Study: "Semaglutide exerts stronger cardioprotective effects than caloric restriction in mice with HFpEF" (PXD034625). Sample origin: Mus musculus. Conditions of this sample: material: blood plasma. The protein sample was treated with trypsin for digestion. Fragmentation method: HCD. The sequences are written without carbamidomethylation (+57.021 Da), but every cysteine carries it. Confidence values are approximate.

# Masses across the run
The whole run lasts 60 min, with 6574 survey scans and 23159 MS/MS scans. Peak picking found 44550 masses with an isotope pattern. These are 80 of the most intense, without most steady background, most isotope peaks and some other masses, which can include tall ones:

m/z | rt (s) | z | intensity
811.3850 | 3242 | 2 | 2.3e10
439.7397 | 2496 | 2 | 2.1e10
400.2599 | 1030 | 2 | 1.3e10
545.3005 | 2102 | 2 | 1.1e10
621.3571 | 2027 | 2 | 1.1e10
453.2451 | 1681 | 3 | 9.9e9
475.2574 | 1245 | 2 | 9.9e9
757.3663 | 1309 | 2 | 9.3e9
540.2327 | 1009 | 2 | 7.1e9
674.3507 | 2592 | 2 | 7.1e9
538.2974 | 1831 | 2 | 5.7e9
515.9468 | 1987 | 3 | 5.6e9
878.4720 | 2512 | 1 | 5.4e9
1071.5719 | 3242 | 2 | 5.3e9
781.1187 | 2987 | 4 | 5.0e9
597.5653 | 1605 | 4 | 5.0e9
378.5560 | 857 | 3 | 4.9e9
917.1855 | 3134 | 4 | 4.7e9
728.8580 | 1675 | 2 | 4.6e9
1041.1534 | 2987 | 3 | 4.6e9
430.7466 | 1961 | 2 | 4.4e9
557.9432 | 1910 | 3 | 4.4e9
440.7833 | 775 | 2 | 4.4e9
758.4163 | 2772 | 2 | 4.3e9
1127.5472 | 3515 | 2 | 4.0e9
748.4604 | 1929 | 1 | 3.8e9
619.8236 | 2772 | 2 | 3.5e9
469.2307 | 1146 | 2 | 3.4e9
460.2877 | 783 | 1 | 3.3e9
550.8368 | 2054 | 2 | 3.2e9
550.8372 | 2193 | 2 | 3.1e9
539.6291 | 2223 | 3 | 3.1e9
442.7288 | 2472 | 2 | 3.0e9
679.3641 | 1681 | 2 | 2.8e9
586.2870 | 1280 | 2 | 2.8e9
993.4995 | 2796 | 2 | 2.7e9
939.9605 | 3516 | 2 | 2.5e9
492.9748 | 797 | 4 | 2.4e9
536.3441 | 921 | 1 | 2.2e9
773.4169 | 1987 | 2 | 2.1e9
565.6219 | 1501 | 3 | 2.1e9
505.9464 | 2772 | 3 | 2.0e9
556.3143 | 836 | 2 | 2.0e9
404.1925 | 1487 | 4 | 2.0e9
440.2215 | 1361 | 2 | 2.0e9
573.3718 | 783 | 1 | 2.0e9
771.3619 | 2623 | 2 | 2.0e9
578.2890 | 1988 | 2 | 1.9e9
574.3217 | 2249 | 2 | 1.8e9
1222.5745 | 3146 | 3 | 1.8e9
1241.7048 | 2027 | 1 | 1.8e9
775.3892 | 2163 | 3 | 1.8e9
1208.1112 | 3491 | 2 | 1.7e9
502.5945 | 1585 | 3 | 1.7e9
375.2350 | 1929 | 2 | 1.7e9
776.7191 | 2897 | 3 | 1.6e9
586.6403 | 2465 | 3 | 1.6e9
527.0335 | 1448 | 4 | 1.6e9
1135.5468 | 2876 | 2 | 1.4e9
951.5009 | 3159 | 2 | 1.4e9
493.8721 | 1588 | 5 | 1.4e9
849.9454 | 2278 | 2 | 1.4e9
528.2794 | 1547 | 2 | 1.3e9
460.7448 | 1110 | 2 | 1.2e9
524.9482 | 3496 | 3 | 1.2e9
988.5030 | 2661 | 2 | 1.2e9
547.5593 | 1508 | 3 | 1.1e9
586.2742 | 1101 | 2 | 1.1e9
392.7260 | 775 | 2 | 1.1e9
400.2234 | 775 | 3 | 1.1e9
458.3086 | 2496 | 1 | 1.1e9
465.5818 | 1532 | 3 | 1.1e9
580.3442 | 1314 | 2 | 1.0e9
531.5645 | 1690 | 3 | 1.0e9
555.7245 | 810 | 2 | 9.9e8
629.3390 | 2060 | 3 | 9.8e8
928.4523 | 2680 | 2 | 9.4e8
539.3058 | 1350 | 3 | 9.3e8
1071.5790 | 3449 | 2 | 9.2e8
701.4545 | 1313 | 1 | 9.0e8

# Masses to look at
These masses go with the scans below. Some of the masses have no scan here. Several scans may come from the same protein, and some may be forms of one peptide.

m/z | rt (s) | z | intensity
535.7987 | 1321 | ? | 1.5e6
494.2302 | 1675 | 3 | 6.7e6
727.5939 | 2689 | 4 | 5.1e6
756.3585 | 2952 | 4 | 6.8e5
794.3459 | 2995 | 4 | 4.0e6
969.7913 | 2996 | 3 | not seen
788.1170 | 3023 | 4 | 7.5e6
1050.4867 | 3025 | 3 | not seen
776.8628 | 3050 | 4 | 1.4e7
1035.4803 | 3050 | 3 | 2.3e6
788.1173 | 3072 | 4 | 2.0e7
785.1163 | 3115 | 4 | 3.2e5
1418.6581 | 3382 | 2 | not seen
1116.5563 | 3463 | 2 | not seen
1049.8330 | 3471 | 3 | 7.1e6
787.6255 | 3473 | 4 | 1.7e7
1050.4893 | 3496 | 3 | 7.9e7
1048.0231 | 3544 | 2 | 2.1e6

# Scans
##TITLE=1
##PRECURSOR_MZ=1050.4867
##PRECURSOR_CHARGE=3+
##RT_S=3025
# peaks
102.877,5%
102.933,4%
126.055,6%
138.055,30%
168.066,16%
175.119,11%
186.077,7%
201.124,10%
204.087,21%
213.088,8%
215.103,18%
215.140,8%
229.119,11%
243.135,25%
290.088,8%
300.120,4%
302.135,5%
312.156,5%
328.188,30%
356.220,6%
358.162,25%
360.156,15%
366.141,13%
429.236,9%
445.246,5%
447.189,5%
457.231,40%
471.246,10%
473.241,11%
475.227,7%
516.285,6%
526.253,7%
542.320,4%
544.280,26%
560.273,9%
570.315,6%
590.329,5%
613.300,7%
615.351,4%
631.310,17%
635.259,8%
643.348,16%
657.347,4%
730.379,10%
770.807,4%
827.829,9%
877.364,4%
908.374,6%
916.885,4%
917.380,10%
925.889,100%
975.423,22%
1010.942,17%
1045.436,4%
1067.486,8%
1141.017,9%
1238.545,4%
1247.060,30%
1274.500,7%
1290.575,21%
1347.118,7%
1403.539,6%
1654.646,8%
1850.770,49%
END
Likeliest peptide: VDLEISPDFLAVPVGGHENS[Formyl]HCICGNER
Reliability: high
Source protein: Pregnancy zone protein (Pzp, Q61838)
Peak assignments: 925.889 y16++; 1850.770 y16; 457.231 b4; 328.188 b3; 1247.060 y22++; 544.280 int PDFLA; 243.135 int LE; 358.162 int DLE; 975.423 y17++; 1290.575 y23++; 215.103 b2; 1010.942 y18++; 643.348 int PDFLAV; 360.156 int PDF; 473.241 int PDFL; 229.119 int DL; 175.119 y1; 917.380 y16-NH3++; 471.246 int DLEI; 201.124 int IS; 429.236 a4; 827.829 y14++; 1141.017 y20++; 213.088 int PD; 635.259 y5; 1067.486 y19++; 215.140 int LE-CO; 1654.646 y14; 1347.118 y24++; 1274.500 y10; 475.227 y4; 908.374 y7; 1403.539 y11; 570.315 b5; 356.220 int LEI; 447.189 int SPDF; 300.120 int SPD; 877.364 y15++; 1045.436 y8; 770.807 y12++; 1238.545 y22-NH3++; 542.320 a5; 916.885 y16-H2O++; 657.347 b6

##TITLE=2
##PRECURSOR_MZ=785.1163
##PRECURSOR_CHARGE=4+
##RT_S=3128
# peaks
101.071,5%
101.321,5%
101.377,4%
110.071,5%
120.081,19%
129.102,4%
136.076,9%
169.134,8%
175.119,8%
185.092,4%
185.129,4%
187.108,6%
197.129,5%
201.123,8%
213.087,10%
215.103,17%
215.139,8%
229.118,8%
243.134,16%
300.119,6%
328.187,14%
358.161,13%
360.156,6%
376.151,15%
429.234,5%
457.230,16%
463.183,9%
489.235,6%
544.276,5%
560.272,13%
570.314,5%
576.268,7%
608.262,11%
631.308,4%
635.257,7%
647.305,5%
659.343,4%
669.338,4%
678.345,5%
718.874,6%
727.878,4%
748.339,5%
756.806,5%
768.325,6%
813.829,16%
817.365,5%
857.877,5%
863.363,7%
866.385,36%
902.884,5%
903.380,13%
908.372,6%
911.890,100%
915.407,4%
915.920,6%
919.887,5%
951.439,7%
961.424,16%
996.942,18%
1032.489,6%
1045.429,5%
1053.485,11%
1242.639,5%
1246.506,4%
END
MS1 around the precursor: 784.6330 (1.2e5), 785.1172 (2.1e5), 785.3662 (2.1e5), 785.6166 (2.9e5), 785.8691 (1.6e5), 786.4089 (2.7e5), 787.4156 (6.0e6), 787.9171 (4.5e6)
Compared with scan 1, this peptide measures about 12.00 Da lighter. Shared peaks include that scan's b2, b3, b4, b5, y1, y5, y7 and y8.
Likeliest peptide: VDLEISP[Oxidation]DFLAVPVGGHENSHCICGNER
Reliability: moderate
Source protein: Pregnancy zone protein (Pzp, Q61838), if the peptide is right
Peak assignments: 911.890 y16++; 120.081 immonium F; 996.942 y18++; 215.103 b2; 813.829 y14++; 961.424 y17++; 243.134 int LE; 457.230 b4; 376.151 int P[Oxidation]DF; 328.187 b3; 903.380 y16-NH3++; 358.161 int DLE; 560.272 int P[Oxidation]DFLA; 608.262 y16+++; 1053.485 y19++; 463.183 int SP[Oxidation]DF; 201.123 int IS; 215.139 int LE-CO; 175.119 y1; 169.134 int VP-CO; 229.118 int DL; 635.257 y5; 863.363 y15++; 489.235 int P[Oxidation]DFL; 187.108 a2; 908.372 y7; 1032.489 b9; 570.314 b5; 902.884 y16-H2O++; 429.234 a4; 110.071 immonium H; 1045.429 y8; 748.339 y6; 197.129 int VP; 756.806 y12++; 1246.506 y10; 185.129 int LA; 659.343 int P[Oxidation]DFLAV

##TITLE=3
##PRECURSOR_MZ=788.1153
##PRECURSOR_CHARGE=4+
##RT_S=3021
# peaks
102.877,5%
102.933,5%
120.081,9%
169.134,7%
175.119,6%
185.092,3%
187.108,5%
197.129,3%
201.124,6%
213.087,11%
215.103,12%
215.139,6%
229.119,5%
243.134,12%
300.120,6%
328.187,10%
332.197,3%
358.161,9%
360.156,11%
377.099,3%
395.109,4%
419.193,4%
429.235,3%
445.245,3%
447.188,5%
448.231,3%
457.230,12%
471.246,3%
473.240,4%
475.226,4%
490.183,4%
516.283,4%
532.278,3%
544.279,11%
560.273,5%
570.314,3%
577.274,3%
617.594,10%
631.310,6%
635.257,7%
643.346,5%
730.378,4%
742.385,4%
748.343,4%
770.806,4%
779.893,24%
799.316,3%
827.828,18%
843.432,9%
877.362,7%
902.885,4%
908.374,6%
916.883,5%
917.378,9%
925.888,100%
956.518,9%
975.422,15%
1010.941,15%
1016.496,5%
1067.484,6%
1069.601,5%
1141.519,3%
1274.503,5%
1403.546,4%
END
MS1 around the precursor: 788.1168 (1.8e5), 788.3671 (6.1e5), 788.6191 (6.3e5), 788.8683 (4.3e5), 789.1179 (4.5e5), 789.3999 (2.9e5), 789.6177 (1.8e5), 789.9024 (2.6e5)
The same neutral mass as scan 1, at another charge and at about the same time. Recurring here: that scan's y11, y12++, y14++, y15++, y16++, y17++, y18++ and y19++.
Likeliest peptide: VDLEISPDFLAVPVGGHENS[Formyl]HCICGNER
Reliability: high
Source protein: Pregnancy zone protein (Pzp, Q61838)
Peak assignments: 925.888 y16++; 827.828 y14++; 1010.941 y18++; 975.422 y17++; 457.230 b4; 243.134 int LE; 215.103 b2; 360.156 int PDF; 544.279 int PDFLA; 213.087 int PD; 617.594 y16+++; 328.187 b3; 917.378 y16-NH3++; 120.081 immonium F; 358.161 int DLE; 635.257 y5; 877.362 y15++; 169.134 int VP-CO; 201.124 int IS; 300.120 int SPD; 908.374 y7; 1067.484 y19++; 175.119 y1; 215.139 int LE-CO; 1016.496 b9; 1274.503 y10; 229.119 int DL; 643.346 int PDFLAV; 916.883 y16-H2O++; 447.188 int SPDF; 187.108 a2; 473.240 int PDFL; 770.806 y12++; 748.343 y6; 475.226 y4; 1403.546 y11; 471.246 int DLEI; 197.129 int VP; 429.235 a4; 570.314 b5; 799.316 y13++; 448.231 int PVGGH; 185.092 int SP; 332.197 int FLA; 577.274 int PVGGHE

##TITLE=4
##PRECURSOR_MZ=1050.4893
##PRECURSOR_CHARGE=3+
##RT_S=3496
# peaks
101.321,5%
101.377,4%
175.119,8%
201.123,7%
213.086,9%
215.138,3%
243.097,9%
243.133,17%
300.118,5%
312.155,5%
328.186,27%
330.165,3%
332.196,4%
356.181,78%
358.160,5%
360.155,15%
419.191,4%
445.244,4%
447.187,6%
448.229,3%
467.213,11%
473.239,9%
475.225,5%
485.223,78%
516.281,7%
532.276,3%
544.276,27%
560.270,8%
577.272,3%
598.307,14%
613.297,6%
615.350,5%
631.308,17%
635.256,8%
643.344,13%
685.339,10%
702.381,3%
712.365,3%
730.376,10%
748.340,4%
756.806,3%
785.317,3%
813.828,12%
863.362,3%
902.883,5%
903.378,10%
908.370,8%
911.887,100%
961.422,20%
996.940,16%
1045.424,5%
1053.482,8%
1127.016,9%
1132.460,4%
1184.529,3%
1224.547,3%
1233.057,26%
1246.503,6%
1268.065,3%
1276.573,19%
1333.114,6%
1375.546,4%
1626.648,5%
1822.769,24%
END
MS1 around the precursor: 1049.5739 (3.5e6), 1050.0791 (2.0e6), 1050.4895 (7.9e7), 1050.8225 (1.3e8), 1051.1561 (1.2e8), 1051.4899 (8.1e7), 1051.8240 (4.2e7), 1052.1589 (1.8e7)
The same precursor as scan 1, but 8 min later. A modification may sit on another residue here, which would move the fragments between the two sites. Recurring here: scan 1's y1, y4, y5, y7 and y8.
Likeliest peptide: [Formyl]-VDLEISPDFLAVPVGGHENSHCICGNER
Reliability: high
Source protein: Pregnancy zone protein (Pzp, Q61838)
Peak assignments: 911.887 y16++; 485.223 b4; 356.181 b3; 544.276 int PDFLA; 328.186 a3; 1233.057 y22++; 1822.769 y16; 961.422 y17++; 1276.573 y23++; 243.133 int LE; 996.940 y18++; 360.155 int PDF; 598.307 b5; 643.344 int PDFLAV; 813.828 y14++; 467.213 b4-H2O; 685.339 b6; 903.378 y16-NH3++; 243.097 b2; 473.239 int PDFL; 213.086 int PD; 1127.016 y20++; 635.256 y5; 1053.482 y19++; 908.370 y7; 175.119 y1; 201.123 int IS; 1333.114 y24++; 447.187 int SPDF; 1246.503 y10; 902.883 y16-H2O++; 300.118 int SPD; 312.155 int EIS-H2O; 358.160 int DLE; 1626.648 y14; 1045.424 y8; 475.225 y4; 332.196 int FLA; 748.340 y6; 1132.460 y9; 1375.546 y11; 1224.547 y22-NH3++; 1268.065 y23-NH3++; 1184.529 y21++; 756.806 y12++; 863.362 y15++; 330.165 int EIS; 577.272 int PVGGHE; 448.229 int PVGGH; 785.317 y13++; 215.138 int LE-CO

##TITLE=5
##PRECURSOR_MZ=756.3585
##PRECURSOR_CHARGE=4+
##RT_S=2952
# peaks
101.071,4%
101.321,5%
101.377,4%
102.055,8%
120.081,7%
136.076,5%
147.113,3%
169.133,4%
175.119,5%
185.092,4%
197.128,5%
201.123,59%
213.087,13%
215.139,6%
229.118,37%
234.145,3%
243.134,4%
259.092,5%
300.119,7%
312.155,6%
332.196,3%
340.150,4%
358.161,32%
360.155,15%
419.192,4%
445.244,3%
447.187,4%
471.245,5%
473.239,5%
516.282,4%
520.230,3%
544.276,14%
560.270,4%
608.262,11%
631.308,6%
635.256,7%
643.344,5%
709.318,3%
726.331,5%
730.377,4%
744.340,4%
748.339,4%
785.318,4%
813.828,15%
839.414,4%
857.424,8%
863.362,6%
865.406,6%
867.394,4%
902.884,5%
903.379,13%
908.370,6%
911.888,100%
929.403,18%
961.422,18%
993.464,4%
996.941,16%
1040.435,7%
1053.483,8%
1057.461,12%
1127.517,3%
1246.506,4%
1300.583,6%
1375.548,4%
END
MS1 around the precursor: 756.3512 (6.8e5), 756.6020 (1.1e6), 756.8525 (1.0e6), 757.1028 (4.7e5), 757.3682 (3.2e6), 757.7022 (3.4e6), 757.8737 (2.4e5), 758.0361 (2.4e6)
Relative to scan 3, the neutral mass is about 127.03 Da lighter. Shared peaks include that scan's y1, y5, y6 and y7. Moved by the same mass, divided by the ion's charge: scan 3's y17++ to 911.888 (y16++ here).
Likeliest peptide: DLEISPDFLAVPVGGHENSHCICGNER
Reliability: high
Source protein: Pregnancy zone protein (Pzp, Q61838)
Peak assignments: 911.888 y16++; 201.123 a2; 229.118 b2; 358.161 b3; 961.422 y17++; 996.941 y18++; 813.828 y14++; 360.155 int PDF; 544.276 int PDFLA; 903.379 y16-NH3++; 213.087 int PD; 608.262 y16+++; 1053.483 y19++; 102.055 immonium E; 300.119 int SPD; 635.256 y5; 120.081 immonium F; 908.370 y7; 215.139 int LE-CO; 863.362 y15++; 643.344 int PDFLAV; 175.119 y1; 473.239 int PDFL; 902.884 y16-H2O++; 197.128 int VP; 471.245 b4; 340.150 b3-H2O; 447.187 int SPDF; 1246.506 y10; 243.134 int LE; 185.092 int SP; 1375.548 y11; 748.339 y6; 169.133 int VP-CO; 785.318 y13++; 332.196 int FLA

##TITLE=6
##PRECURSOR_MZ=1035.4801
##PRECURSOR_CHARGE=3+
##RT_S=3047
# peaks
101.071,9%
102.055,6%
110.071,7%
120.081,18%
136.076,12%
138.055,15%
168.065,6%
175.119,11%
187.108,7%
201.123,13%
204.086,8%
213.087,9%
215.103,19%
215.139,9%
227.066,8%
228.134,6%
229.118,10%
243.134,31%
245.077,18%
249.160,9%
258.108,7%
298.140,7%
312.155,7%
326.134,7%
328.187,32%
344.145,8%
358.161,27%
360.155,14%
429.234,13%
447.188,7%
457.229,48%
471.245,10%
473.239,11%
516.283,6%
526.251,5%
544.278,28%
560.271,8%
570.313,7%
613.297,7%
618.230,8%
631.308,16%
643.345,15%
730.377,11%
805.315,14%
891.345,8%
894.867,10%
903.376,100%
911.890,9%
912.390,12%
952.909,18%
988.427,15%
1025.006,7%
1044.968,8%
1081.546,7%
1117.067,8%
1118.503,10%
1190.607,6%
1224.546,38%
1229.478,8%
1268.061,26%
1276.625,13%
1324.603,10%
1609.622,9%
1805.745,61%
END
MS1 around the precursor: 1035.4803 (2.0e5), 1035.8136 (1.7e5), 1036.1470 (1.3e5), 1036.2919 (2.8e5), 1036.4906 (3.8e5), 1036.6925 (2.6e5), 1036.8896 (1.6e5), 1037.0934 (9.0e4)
Against scan 3, the neutral mass is about 45.01 Da lighter. The peaks in common include that scan's b2, b3, b4, b5 and y1. Moved by the same mass, divided by the ion's charge: that scan's y10 to 1229.478, y14++ to 805.315, y16++ to 903.376, y17++ to 952.909, y18++ to 988.427.
Likeliest peptide: VDLEISPDFLAVPVGGHENSHCICGN[Ammonia-loss]ER
Reliability: moderate
Source protein: Pregnancy zone protein (Pzp, Q61838), if the peptide is right
Peak assignments: 903.376 y16++; 1805.745 y16; 457.229 b4; 1224.546 y22++; 328.187 b3; 243.134 int LE; 544.278 int PDFLA; 358.161 int DLE; 1268.061 y23++; 215.103 b2; 952.909 y17++; 120.081 immonium F; 988.427 y18++; 643.345 int PDFLAV; 360.155 int PDF; 805.315 y14++; 201.123 int IS; 429.234 a4; 473.239 int PDFL; 175.119 y1; 229.118 int DL; 1118.503 y20++; 471.245 int DLEI; 1324.603 y24++; 894.867 y16-NH3++; 215.139 int LE-CO; 213.087 int PD; 1609.622 y14; 1044.968 y19++; 891.345 y7; 1229.478 y10; 227.066 int N[Ammonia-loss]E; 618.230 y5; 187.108 a2; 110.071 immonium H; 570.313 b5; 447.188 int SPDF; 102.055 immonium E

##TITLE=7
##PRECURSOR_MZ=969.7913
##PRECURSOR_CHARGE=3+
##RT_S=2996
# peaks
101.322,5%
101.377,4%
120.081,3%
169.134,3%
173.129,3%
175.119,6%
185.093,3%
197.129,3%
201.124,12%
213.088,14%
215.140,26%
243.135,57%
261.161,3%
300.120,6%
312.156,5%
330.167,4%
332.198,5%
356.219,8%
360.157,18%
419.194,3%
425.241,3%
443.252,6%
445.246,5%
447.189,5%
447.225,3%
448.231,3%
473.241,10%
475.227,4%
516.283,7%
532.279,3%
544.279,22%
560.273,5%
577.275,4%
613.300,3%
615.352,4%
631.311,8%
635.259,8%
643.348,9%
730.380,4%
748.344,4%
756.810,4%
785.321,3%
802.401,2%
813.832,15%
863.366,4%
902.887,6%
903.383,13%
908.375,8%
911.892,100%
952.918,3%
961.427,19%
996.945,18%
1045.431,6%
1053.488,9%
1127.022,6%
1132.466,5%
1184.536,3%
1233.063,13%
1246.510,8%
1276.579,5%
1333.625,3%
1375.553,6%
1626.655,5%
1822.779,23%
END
Against scan 5, this peptide measures about 115.05 Da lighter. Shared peaks include scan 5's y11, y13++, y14++, y15++, y16++, y17++, y18++ and y19++.
Likeliest peptide: LEISPDFLAVPVGGHENSHCICGNER
Reliability: very high
Source protein: Pregnancy zone protein (Pzp, Q61838)
Peak assignments: 911.892 y16++; 243.135 b2; 215.140 a2; 1822.779 y16; 544.279 int PDFLA; 961.427 y17++; 360.157 int PDF; 996.945 y18++; 813.832 y14++; 213.088 int PD; 1233.063 y22++; 903.383 y16-NH3++; 201.124 int IS; 473.241 int PDFL; 643.348 int PDFLAV; 1053.488 y19++; 908.375 y7; 356.219 b3; 1246.510 y10; 635.259 y5; 902.887 y16-H2O++; 175.119 y1; 443.252 b4; 300.120 int SPD; 1375.553 y11; 1127.022 y20++; 1045.431 y8; 1626.655 y14; 1132.466 y9; 312.156 int EIS-H2O; 332.198 int FLA; 1276.579 y23++; 447.189 int SPDF; 748.344 y6; 863.366 y15++; 475.227 y4; 756.810 y12++; 330.167 int EIS; 577.275 int PVGGHE; 197.129 int VP; 785.321 y13++; 173.129 int IS-CO; 448.231 int PVGGH; 185.093 int SP; 447.225 int DFLA; 120.081 immonium F; 169.134 int VP-CO; 952.918 y17-NH3++; 261.161 int FL; 1184.536 y21++; 425.241 b4-H2O; 802.401 b7

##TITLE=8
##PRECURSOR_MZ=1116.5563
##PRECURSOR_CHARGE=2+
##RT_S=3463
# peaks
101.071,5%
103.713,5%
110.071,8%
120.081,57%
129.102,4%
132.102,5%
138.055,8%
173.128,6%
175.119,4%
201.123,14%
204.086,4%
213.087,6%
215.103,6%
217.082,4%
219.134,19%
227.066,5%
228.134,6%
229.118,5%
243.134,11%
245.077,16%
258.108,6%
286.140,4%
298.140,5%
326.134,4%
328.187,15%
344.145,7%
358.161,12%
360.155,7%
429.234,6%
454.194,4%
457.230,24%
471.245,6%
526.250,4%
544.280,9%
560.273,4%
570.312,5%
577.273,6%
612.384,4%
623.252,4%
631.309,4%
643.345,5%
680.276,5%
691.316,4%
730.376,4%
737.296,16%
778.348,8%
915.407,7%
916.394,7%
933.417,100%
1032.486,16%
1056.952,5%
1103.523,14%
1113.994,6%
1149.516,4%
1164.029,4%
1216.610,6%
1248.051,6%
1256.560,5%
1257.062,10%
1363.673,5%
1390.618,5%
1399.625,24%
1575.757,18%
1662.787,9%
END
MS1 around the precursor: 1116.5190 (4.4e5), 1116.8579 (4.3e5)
Compared with scan 3, the neutral mass is about 917.33 Da lighter. Shared peaks include that scan's b2, b3, b4 and b5.
Likeliest peptide: VDLEISPDFLAVPVGGHENSH
Reliability: high
Source protein: Pregnancy zone protein (Pzp, Q61838)
Peak assignments: 933.417 y9; 120.081 immonium F; 457.230 b4; 1575.757 y15; 737.296 y7; 1032.486 y10; 328.187 b3; 1103.523 y11; 201.123 int IS; 358.161 int DLE; 243.134 int LE; 544.280 int PDFLA; 1662.787 y16; 110.071 immonium H; 916.394 y9-NH3; 915.407 y9-H2O; 360.155 int PDF; 577.273 int PVGGHE; 1216.610 y12; 429.234 a4; 173.128 int IS-CO; 215.103 b2; 213.087 int PD; 471.245 int DLEI; 1363.673 y13; 229.118 int DL; 570.312 b5; 643.345 int PDFLAV; 680.276 y6; 623.252 y5

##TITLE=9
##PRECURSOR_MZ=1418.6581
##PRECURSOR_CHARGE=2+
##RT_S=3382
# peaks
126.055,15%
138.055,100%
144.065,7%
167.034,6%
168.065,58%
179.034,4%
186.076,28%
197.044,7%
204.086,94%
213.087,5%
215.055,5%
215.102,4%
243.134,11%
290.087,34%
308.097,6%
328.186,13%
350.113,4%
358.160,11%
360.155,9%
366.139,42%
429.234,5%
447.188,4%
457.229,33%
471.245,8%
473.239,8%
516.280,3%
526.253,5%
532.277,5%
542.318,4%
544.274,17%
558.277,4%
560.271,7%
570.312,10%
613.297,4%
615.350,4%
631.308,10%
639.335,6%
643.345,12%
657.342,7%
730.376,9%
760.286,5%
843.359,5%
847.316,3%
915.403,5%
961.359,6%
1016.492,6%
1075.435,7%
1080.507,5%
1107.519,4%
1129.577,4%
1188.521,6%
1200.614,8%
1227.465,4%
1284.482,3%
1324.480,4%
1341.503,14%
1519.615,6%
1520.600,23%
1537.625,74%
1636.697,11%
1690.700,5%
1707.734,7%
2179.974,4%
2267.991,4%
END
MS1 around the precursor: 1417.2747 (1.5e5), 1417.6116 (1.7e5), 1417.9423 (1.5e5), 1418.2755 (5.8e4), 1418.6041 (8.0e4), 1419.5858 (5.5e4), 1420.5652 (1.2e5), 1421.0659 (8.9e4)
Against scan 8, this peptide measures about 604.20 Da heavier. Recurring here: that scan's b2, b3, b4 and b5. Moved by the same mass: that scan's y5 to 1227.465 (y10 here), y6 to 1284.482 (y11 here), y7 to 1341.503 (y12 here), y9 to 1537.625 (y14 here), y10 to 1636.697 (y15 here).
Likeliest peptide: VDLEISPDFLAVPVGGHENSHCICGN
Reliability: very high
Source protein: Pregnancy zone protein (Pzp, Q61838)
Peak assignments: 1537.625 y14; 457.229 b4; 1520.600 y14-NH3; 544.274 int PDFLA; 1341.503 y12; 328.186 b3; 643.345 int PDFLAV; 358.160 int DLE; 1636.697 y15; 570.312 b5; 360.155 int PDF; 1200.614 b11; 473.239 int PDFL; 471.245 int DLEI; 657.342 b6; 1707.734 y16; 1016.492 b9; 639.335 b6-H2O; 961.359 y8; 1519.615 y14-H2O; 1690.700 y16-NH3; 760.286 y6; 429.234 a4; 2179.974 y20; 1129.577 b10; 1324.480 y12-NH3; 542.318 a5; 447.188 int SPDF; 215.102 b2; 1227.465 y10; 350.113 y3; 1284.482 y11; 847.316 y7

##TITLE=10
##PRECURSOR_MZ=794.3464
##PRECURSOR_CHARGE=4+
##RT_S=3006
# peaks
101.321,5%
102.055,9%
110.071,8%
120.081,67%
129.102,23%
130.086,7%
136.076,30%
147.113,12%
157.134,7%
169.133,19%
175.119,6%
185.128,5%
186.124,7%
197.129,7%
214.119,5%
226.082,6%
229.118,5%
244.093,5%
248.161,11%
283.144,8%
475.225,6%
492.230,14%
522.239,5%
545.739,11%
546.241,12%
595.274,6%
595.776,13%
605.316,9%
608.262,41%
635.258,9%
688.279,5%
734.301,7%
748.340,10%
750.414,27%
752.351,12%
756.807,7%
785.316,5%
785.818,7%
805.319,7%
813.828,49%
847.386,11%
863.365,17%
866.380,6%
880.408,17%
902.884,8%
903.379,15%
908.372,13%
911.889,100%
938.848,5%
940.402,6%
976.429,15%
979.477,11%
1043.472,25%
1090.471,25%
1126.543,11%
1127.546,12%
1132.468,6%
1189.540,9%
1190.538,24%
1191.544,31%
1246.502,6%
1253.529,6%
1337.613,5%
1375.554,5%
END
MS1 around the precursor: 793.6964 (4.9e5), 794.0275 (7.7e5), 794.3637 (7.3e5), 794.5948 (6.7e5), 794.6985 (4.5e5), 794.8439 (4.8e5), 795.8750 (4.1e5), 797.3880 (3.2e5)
Relative to scan 4, the neutral mass is about 24.91 Da heavier. Recurring here: that scan's y9, y10, y11, y12++, y13++, y14++, y15++ and y16++.
Likeliest peptide: VDLEISPDFLAVPVGGHENSHCICGNER with an iron(III) ion in place of three protons (+52.911 Da); the site is not settled
Reliability: high
Source protein: Pregnancy zone protein (Pzp, Q61838)
Peak assignments: 911.889 y16++; 120.081 immonium F; 813.828 y14++; 608.262 y16+++; 169.133 int VP-CO; 863.365 y15++; 903.379 y16-NH3++; 908.372 y7; 748.340 y6; 635.258 y5; 102.055 immonium E; 902.884 y16-H2O++; 110.071 immonium H; 197.129 int VP; 756.807 y12++; 805.319 y14-NH3++; 785.818 y13++ isotope; 157.134 int LA-CO; 1253.529 b11; 175.119 y1; 1132.468 y9; 226.082 int EN-H2O; 1246.502 y10; 475.225 y4; 244.093 int EN; 185.128 int LA; 785.316 y13++; 229.118 int DL; 1375.554 y11; 214.119 int VGG; 688.279 y11++

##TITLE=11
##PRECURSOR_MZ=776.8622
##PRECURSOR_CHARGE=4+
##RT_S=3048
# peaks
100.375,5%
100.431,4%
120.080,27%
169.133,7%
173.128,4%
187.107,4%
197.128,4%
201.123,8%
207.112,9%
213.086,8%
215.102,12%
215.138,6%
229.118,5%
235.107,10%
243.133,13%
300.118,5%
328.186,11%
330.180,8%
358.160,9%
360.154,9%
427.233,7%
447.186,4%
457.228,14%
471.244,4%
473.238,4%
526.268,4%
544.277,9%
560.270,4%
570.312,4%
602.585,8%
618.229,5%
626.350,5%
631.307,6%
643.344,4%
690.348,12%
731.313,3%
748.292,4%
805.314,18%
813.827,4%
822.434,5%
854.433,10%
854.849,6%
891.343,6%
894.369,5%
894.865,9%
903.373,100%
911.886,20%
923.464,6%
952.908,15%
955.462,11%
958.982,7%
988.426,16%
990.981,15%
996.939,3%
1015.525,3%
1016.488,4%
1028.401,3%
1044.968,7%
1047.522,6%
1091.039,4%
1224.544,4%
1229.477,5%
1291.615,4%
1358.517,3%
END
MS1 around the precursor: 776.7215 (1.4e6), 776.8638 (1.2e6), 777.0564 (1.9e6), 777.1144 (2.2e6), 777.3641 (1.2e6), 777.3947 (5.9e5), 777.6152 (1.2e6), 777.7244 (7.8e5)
Likeliest peptide: no reliable match

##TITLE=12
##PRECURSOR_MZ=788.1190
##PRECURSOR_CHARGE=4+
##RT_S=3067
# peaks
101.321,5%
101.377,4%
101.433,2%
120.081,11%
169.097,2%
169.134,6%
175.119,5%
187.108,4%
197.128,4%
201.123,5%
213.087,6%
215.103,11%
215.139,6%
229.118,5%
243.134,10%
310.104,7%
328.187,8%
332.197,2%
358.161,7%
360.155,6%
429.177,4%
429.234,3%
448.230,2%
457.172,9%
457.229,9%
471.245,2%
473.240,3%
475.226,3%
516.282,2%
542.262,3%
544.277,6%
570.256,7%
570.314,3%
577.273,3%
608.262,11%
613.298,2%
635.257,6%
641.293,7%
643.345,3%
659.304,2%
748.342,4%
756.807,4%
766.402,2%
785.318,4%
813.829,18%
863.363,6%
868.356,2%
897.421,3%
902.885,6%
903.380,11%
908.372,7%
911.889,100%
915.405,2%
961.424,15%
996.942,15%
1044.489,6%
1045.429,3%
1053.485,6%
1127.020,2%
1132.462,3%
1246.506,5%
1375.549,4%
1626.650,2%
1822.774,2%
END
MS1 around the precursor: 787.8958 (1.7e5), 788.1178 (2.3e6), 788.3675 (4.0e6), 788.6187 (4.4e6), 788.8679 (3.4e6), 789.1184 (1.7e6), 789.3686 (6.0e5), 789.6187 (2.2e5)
Likeliest peptide: unassigned

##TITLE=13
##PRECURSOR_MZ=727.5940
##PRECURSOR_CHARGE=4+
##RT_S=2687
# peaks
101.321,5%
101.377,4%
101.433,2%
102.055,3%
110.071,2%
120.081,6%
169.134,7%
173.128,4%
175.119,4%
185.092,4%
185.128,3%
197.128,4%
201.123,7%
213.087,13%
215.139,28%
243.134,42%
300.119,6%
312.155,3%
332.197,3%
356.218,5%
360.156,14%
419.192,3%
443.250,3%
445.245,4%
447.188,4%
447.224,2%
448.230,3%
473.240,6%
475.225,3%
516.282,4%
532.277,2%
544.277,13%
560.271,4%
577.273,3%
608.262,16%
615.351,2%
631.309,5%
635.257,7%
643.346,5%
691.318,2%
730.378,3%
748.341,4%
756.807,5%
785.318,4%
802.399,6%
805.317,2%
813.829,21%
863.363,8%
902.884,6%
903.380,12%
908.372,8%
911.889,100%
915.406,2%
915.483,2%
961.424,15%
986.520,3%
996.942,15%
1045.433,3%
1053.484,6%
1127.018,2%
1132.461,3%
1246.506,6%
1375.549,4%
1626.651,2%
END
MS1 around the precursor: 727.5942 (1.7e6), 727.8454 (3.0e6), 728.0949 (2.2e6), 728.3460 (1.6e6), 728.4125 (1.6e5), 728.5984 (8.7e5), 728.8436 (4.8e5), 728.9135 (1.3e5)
The same neutral mass as scan 7, at another charge, but 5 min earlier. Shared peaks include scan 7's y14, y14++, y15++, y16++, y17++, y18++, y19++ and y20++.
Likeliest peptide: LEISPDFLAVPVGGHENSHCICGNER
Reliability: very high
Source protein: Pregnancy zone protein (Pzp, Q61838)
Peak assignments: 911.889 y16++; 243.134 b2; 215.139 a2; 813.829 y14++; 608.262 y16+++; 996.942 y18++; 961.424 y17++; 360.156 int PDF; 213.087 int PD; 544.277 int PDFLA; 903.380 y16-NH3++; 908.372 y7; 863.363 y15++; 201.123 int IS; 635.257 y5; 169.134 int VP-CO; 802.399 b7; 902.884 y16-H2O++; 1053.484 y19++; 473.240 int PDFL; 120.081 immonium F; 1246.506 y10; 300.119 int SPD; 643.346 int PDFLAV; 756.807 y12++; 356.218 b3; 175.119 y1; 1375.549 y11; 748.341 y6; 447.188 int SPDF; 197.128 int VP; 785.318 y13++; 185.092 int SP; 173.128 int IS-CO; 443.250 b4; 1132.461 y9; 448.230 int PVGGH; 332.197 int FLA; 1045.433 y8; 577.273 int PVGGHE; 185.128 int LA; 475.225 y4; 102.055 immonium E; 986.520 b9; 1127.018 y20++; 110.071 immonium H; 447.224 int DFLA; 1626.651 y14; 915.483 b8; 805.317 y14-NH3++

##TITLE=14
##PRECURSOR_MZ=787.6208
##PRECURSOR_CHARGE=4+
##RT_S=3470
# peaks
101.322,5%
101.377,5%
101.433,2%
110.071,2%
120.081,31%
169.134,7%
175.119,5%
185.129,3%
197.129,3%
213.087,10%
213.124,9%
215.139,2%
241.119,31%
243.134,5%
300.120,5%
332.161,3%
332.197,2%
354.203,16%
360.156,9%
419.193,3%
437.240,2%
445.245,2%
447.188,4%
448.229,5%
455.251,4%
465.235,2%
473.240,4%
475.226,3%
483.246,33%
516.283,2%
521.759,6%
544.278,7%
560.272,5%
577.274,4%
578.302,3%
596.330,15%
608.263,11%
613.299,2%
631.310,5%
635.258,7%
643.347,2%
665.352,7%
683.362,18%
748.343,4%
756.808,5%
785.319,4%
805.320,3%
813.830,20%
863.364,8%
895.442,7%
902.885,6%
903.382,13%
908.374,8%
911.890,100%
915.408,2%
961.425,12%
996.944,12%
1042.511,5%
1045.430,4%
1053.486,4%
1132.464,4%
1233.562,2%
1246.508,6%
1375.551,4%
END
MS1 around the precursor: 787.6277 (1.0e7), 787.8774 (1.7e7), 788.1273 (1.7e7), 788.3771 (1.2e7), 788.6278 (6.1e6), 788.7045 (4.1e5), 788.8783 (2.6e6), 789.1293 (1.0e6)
Compared with scan 3, the neutral mass is about 1.98 Da lighter. Shared peaks include scan 3's y1, y4, y5, y6 and y7.
Likeliest peptide: [Delta:H(2)C(2)]-VDLEISPDFLAVPVGGHENSHCICGNER
Reliability: high
Source protein: Pregnancy zone protein (Pzp, Q61838)
Peak assignments: 911.890 y16++; 483.246 b4; 120.081 immonium F; 241.119 b2; 813.830 y14++; 683.362 b6; 354.203 b3; 596.330 b5; 903.382 y16-NH3++; 961.425 y17++; 996.944 y18++; 608.263 y16+++; 213.087 int PD; 213.124 a2; 360.156 int PDF; 908.374 y7; 863.364 y15++; 635.258 y5; 544.278 int PDFLA; 169.134 int VP-CO; 895.442 b8; 665.352 b6-H2O; 1246.508 y10; 902.885 y16-H2O++; 756.808 y12++; 1042.511 b9; 175.119 y1; 448.229 int PVGGH; 300.120 int SPD; 243.134 int LE; 1375.551 y11; 1045.430 y8; 447.188 int SPDF; 748.343 y6; 455.251 a4; 1132.464 y9; 785.319 y13++; 1053.486 y19++; 473.240 int PDFL; 577.274 int PVGGHE; 475.226 y4; 197.129 int VP; 185.129 int LA; 805.320 y14-NH3++; 643.347 int PDFLAV; 332.197 int FLA; 465.235 b4-H2O; 215.139 int LE-CO; 110.071 immonium H

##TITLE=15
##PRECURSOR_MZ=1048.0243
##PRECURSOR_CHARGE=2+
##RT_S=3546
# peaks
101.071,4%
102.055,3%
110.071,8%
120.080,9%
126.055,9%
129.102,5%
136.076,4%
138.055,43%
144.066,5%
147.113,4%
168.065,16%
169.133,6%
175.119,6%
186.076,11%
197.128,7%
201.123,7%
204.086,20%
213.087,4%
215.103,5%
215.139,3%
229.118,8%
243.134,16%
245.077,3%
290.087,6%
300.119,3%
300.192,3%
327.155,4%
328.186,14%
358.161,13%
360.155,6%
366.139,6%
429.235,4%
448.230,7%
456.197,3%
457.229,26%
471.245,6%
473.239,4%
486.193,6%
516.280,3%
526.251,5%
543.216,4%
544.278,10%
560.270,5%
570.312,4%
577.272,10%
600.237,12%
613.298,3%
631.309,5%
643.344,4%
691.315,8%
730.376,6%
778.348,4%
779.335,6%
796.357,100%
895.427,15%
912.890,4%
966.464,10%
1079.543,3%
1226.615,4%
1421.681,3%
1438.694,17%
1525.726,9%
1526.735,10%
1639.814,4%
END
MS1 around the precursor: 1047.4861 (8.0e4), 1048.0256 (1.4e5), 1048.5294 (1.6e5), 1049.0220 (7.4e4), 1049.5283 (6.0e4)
Relative to scan 8, this peptide measures about 137.06 Da lighter. Shared peaks include scan 8's b2, b3, b4 and b5. Shifted by that mass: that scan's y5 to 486.193 (y4 here), y6 to 543.216 (y5 here), y7 to 600.237 (y6 here), y9 to 796.357 (y8 here), y10 to 895.427 (y9 here).
Likeliest peptide: VDLEISPDFLAVPVGGHENS
Reliability: very high
Source protein: Pregnancy zone protein (Pzp, Q61838)
Peak assignments: 796.357 y8; 457.229 b4; 1438.694 y14; 243.134 int LE; 895.427 y9; 328.186 b3; 358.161 int DLE; 600.237 y6; 966.464 y10; 577.272 int PVGGHE; 544.278 int PDFLA; 1526.735 y15 isotope; 120.080 immonium F; 1525.726 y15; 110.071 immonium H; 229.118 int DL; 448.230 int PVGGH; 197.128 int VP; 201.123 int IS; 360.155 int PDF; 169.133 int VP-CO; 486.193 y4; 779.335 y8-NH3; 471.245 int DLEI; 215.103 b2; 643.344 int PDFLAV; 429.235 a4; 778.348 y8-H2O; 213.087 int PD; 473.239 int PDFL; 543.216 y5; 1226.615 y12; 570.312 b5; 1079.543 y11; 215.139 int LE-CO; 300.192 a3; 1421.681 y14-NH3; 300.119 int SPD; 102.055 immonium E

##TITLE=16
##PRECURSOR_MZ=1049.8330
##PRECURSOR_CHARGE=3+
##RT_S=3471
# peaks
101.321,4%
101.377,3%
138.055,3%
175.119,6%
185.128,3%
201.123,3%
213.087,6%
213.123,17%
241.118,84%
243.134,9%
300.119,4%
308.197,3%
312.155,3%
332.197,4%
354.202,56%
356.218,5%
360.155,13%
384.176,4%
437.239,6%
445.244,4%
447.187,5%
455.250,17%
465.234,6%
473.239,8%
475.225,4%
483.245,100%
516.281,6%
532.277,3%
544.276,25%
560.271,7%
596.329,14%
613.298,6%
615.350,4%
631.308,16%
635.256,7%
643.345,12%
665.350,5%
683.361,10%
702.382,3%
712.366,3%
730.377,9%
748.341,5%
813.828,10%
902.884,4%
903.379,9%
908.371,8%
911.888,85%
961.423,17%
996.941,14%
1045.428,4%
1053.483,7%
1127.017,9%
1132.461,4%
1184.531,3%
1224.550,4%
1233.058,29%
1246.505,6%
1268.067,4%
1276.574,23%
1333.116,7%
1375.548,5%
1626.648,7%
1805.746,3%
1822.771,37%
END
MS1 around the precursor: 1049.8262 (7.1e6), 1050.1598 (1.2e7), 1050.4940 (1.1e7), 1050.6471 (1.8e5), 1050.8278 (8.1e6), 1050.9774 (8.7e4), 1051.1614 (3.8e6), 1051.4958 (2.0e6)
The same neutral mass as scan 14, in a different charge state and at about the same time. Shared peaks include that scan's y9, y10, y11, y14++, y16++, y17++, y18++ and y19++.
Likeliest peptide: [Delta:H(2)C(2)]-VDLEISPDFLAVPVGGHENSHCICGNER
Reliability: high
Source protein: Pregnancy zone protein (Pzp, Q61838)
Peak assignments: 483.245 b4; 911.888 y16++; 241.118 b2; 354.202 b3; 1822.771 y16; 1233.058 y22++; 544.276 int PDFLA; 1276.574 y23++; 455.250 a4; 213.123 a2; 961.423 y17++; 596.329 b5; 996.941 y18++; 360.155 int PDF; 643.345 int PDFLAV; 683.361 b6; 813.828 y14++; 243.134 int LE; 1127.017 y20++; 903.379 y16-NH3++; 473.239 int PDFL; 908.371 y7; 635.256 y5; 1053.483 y19++; 1333.116 y24++; 1626.648 y14; 213.087 int PD; 1246.505 y10; 175.119 y1; 465.234 b4-H2O; 1375.548 y11; 447.187 int SPDF; 665.350 b6-H2O; 356.218 int LEI; 748.341 y6; 1268.067 y23-NH3++; 902.884 y16-H2O++; 1045.428 y8; 475.225 y4; 1132.461 y9; 332.197 int FLA; 300.119 int SPD; 1224.550 y22-NH3++; 1184.531 y21++; 1805.746 y16-NH3; 201.123 int IS; 185.128 int LA

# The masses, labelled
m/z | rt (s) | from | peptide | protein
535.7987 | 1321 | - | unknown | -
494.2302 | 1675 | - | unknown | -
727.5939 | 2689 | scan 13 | LEISPDFLAVPVGGHENSHCICGNER | Pzp
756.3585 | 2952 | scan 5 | DLEISPDFLAVPVGGHENSHCICGNER | Pzp
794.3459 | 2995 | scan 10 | VDLEISPDFLAVPVGGHENSHCICGNER with an iron(III) ion in place of three protons (+52.911 Da) (unlocalised) | Pzp
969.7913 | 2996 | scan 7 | LEISPDFLAVPVGGHENSHCICGNER | Pzp
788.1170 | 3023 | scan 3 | VDLEISPDFLAVPVGGHENS[Formyl]HCICGNER | Pzp
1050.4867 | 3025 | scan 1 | VDLEISPDFLAVPVGGHENS[Formyl]HCICGNER | Pzp
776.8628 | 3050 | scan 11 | unknown | -
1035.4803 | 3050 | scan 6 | VDLEISPDFLAVPVGGHENSHCICGN[Ammonia-loss]ER (uncertain) | Pzp, if the peptide is right
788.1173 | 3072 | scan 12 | unknown | -
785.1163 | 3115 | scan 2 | VDLEISP[Oxidation]DFLAVPVGGHENSHCICGNER (uncertain) | Pzp, if the peptide is right
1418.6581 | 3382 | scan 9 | VDLEISPDFLAVPVGGHENSHCICGN | Pzp
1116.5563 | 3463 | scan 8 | VDLEISPDFLAVPVGGHENSH | Pzp
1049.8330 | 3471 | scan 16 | [Delta:H(2)C(2)]-VDLEISPDFLAVPVGGHENSHCICGNER | Pzp
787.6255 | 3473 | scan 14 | [Delta:H(2)C(2)]-VDLEISPDFLAVPVGGHENSHCICGNER | Pzp
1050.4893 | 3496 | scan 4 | [Formyl]-VDLEISPDFLAVPVGGHENSHCICGNER | Pzp
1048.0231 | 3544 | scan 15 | VDLEISPDFLAVPVGGHENS | Pzp

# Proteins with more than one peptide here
- Scans 1, 3, 4, 5, 7, 8, 9, 10, 13, 14, 15 and 16: 6 peptides of Pregnancy zone protein (Pzp, Q61838). These scans cover residues 838-865 of its 1495 residues. Scans 2 and 6 may belong here too.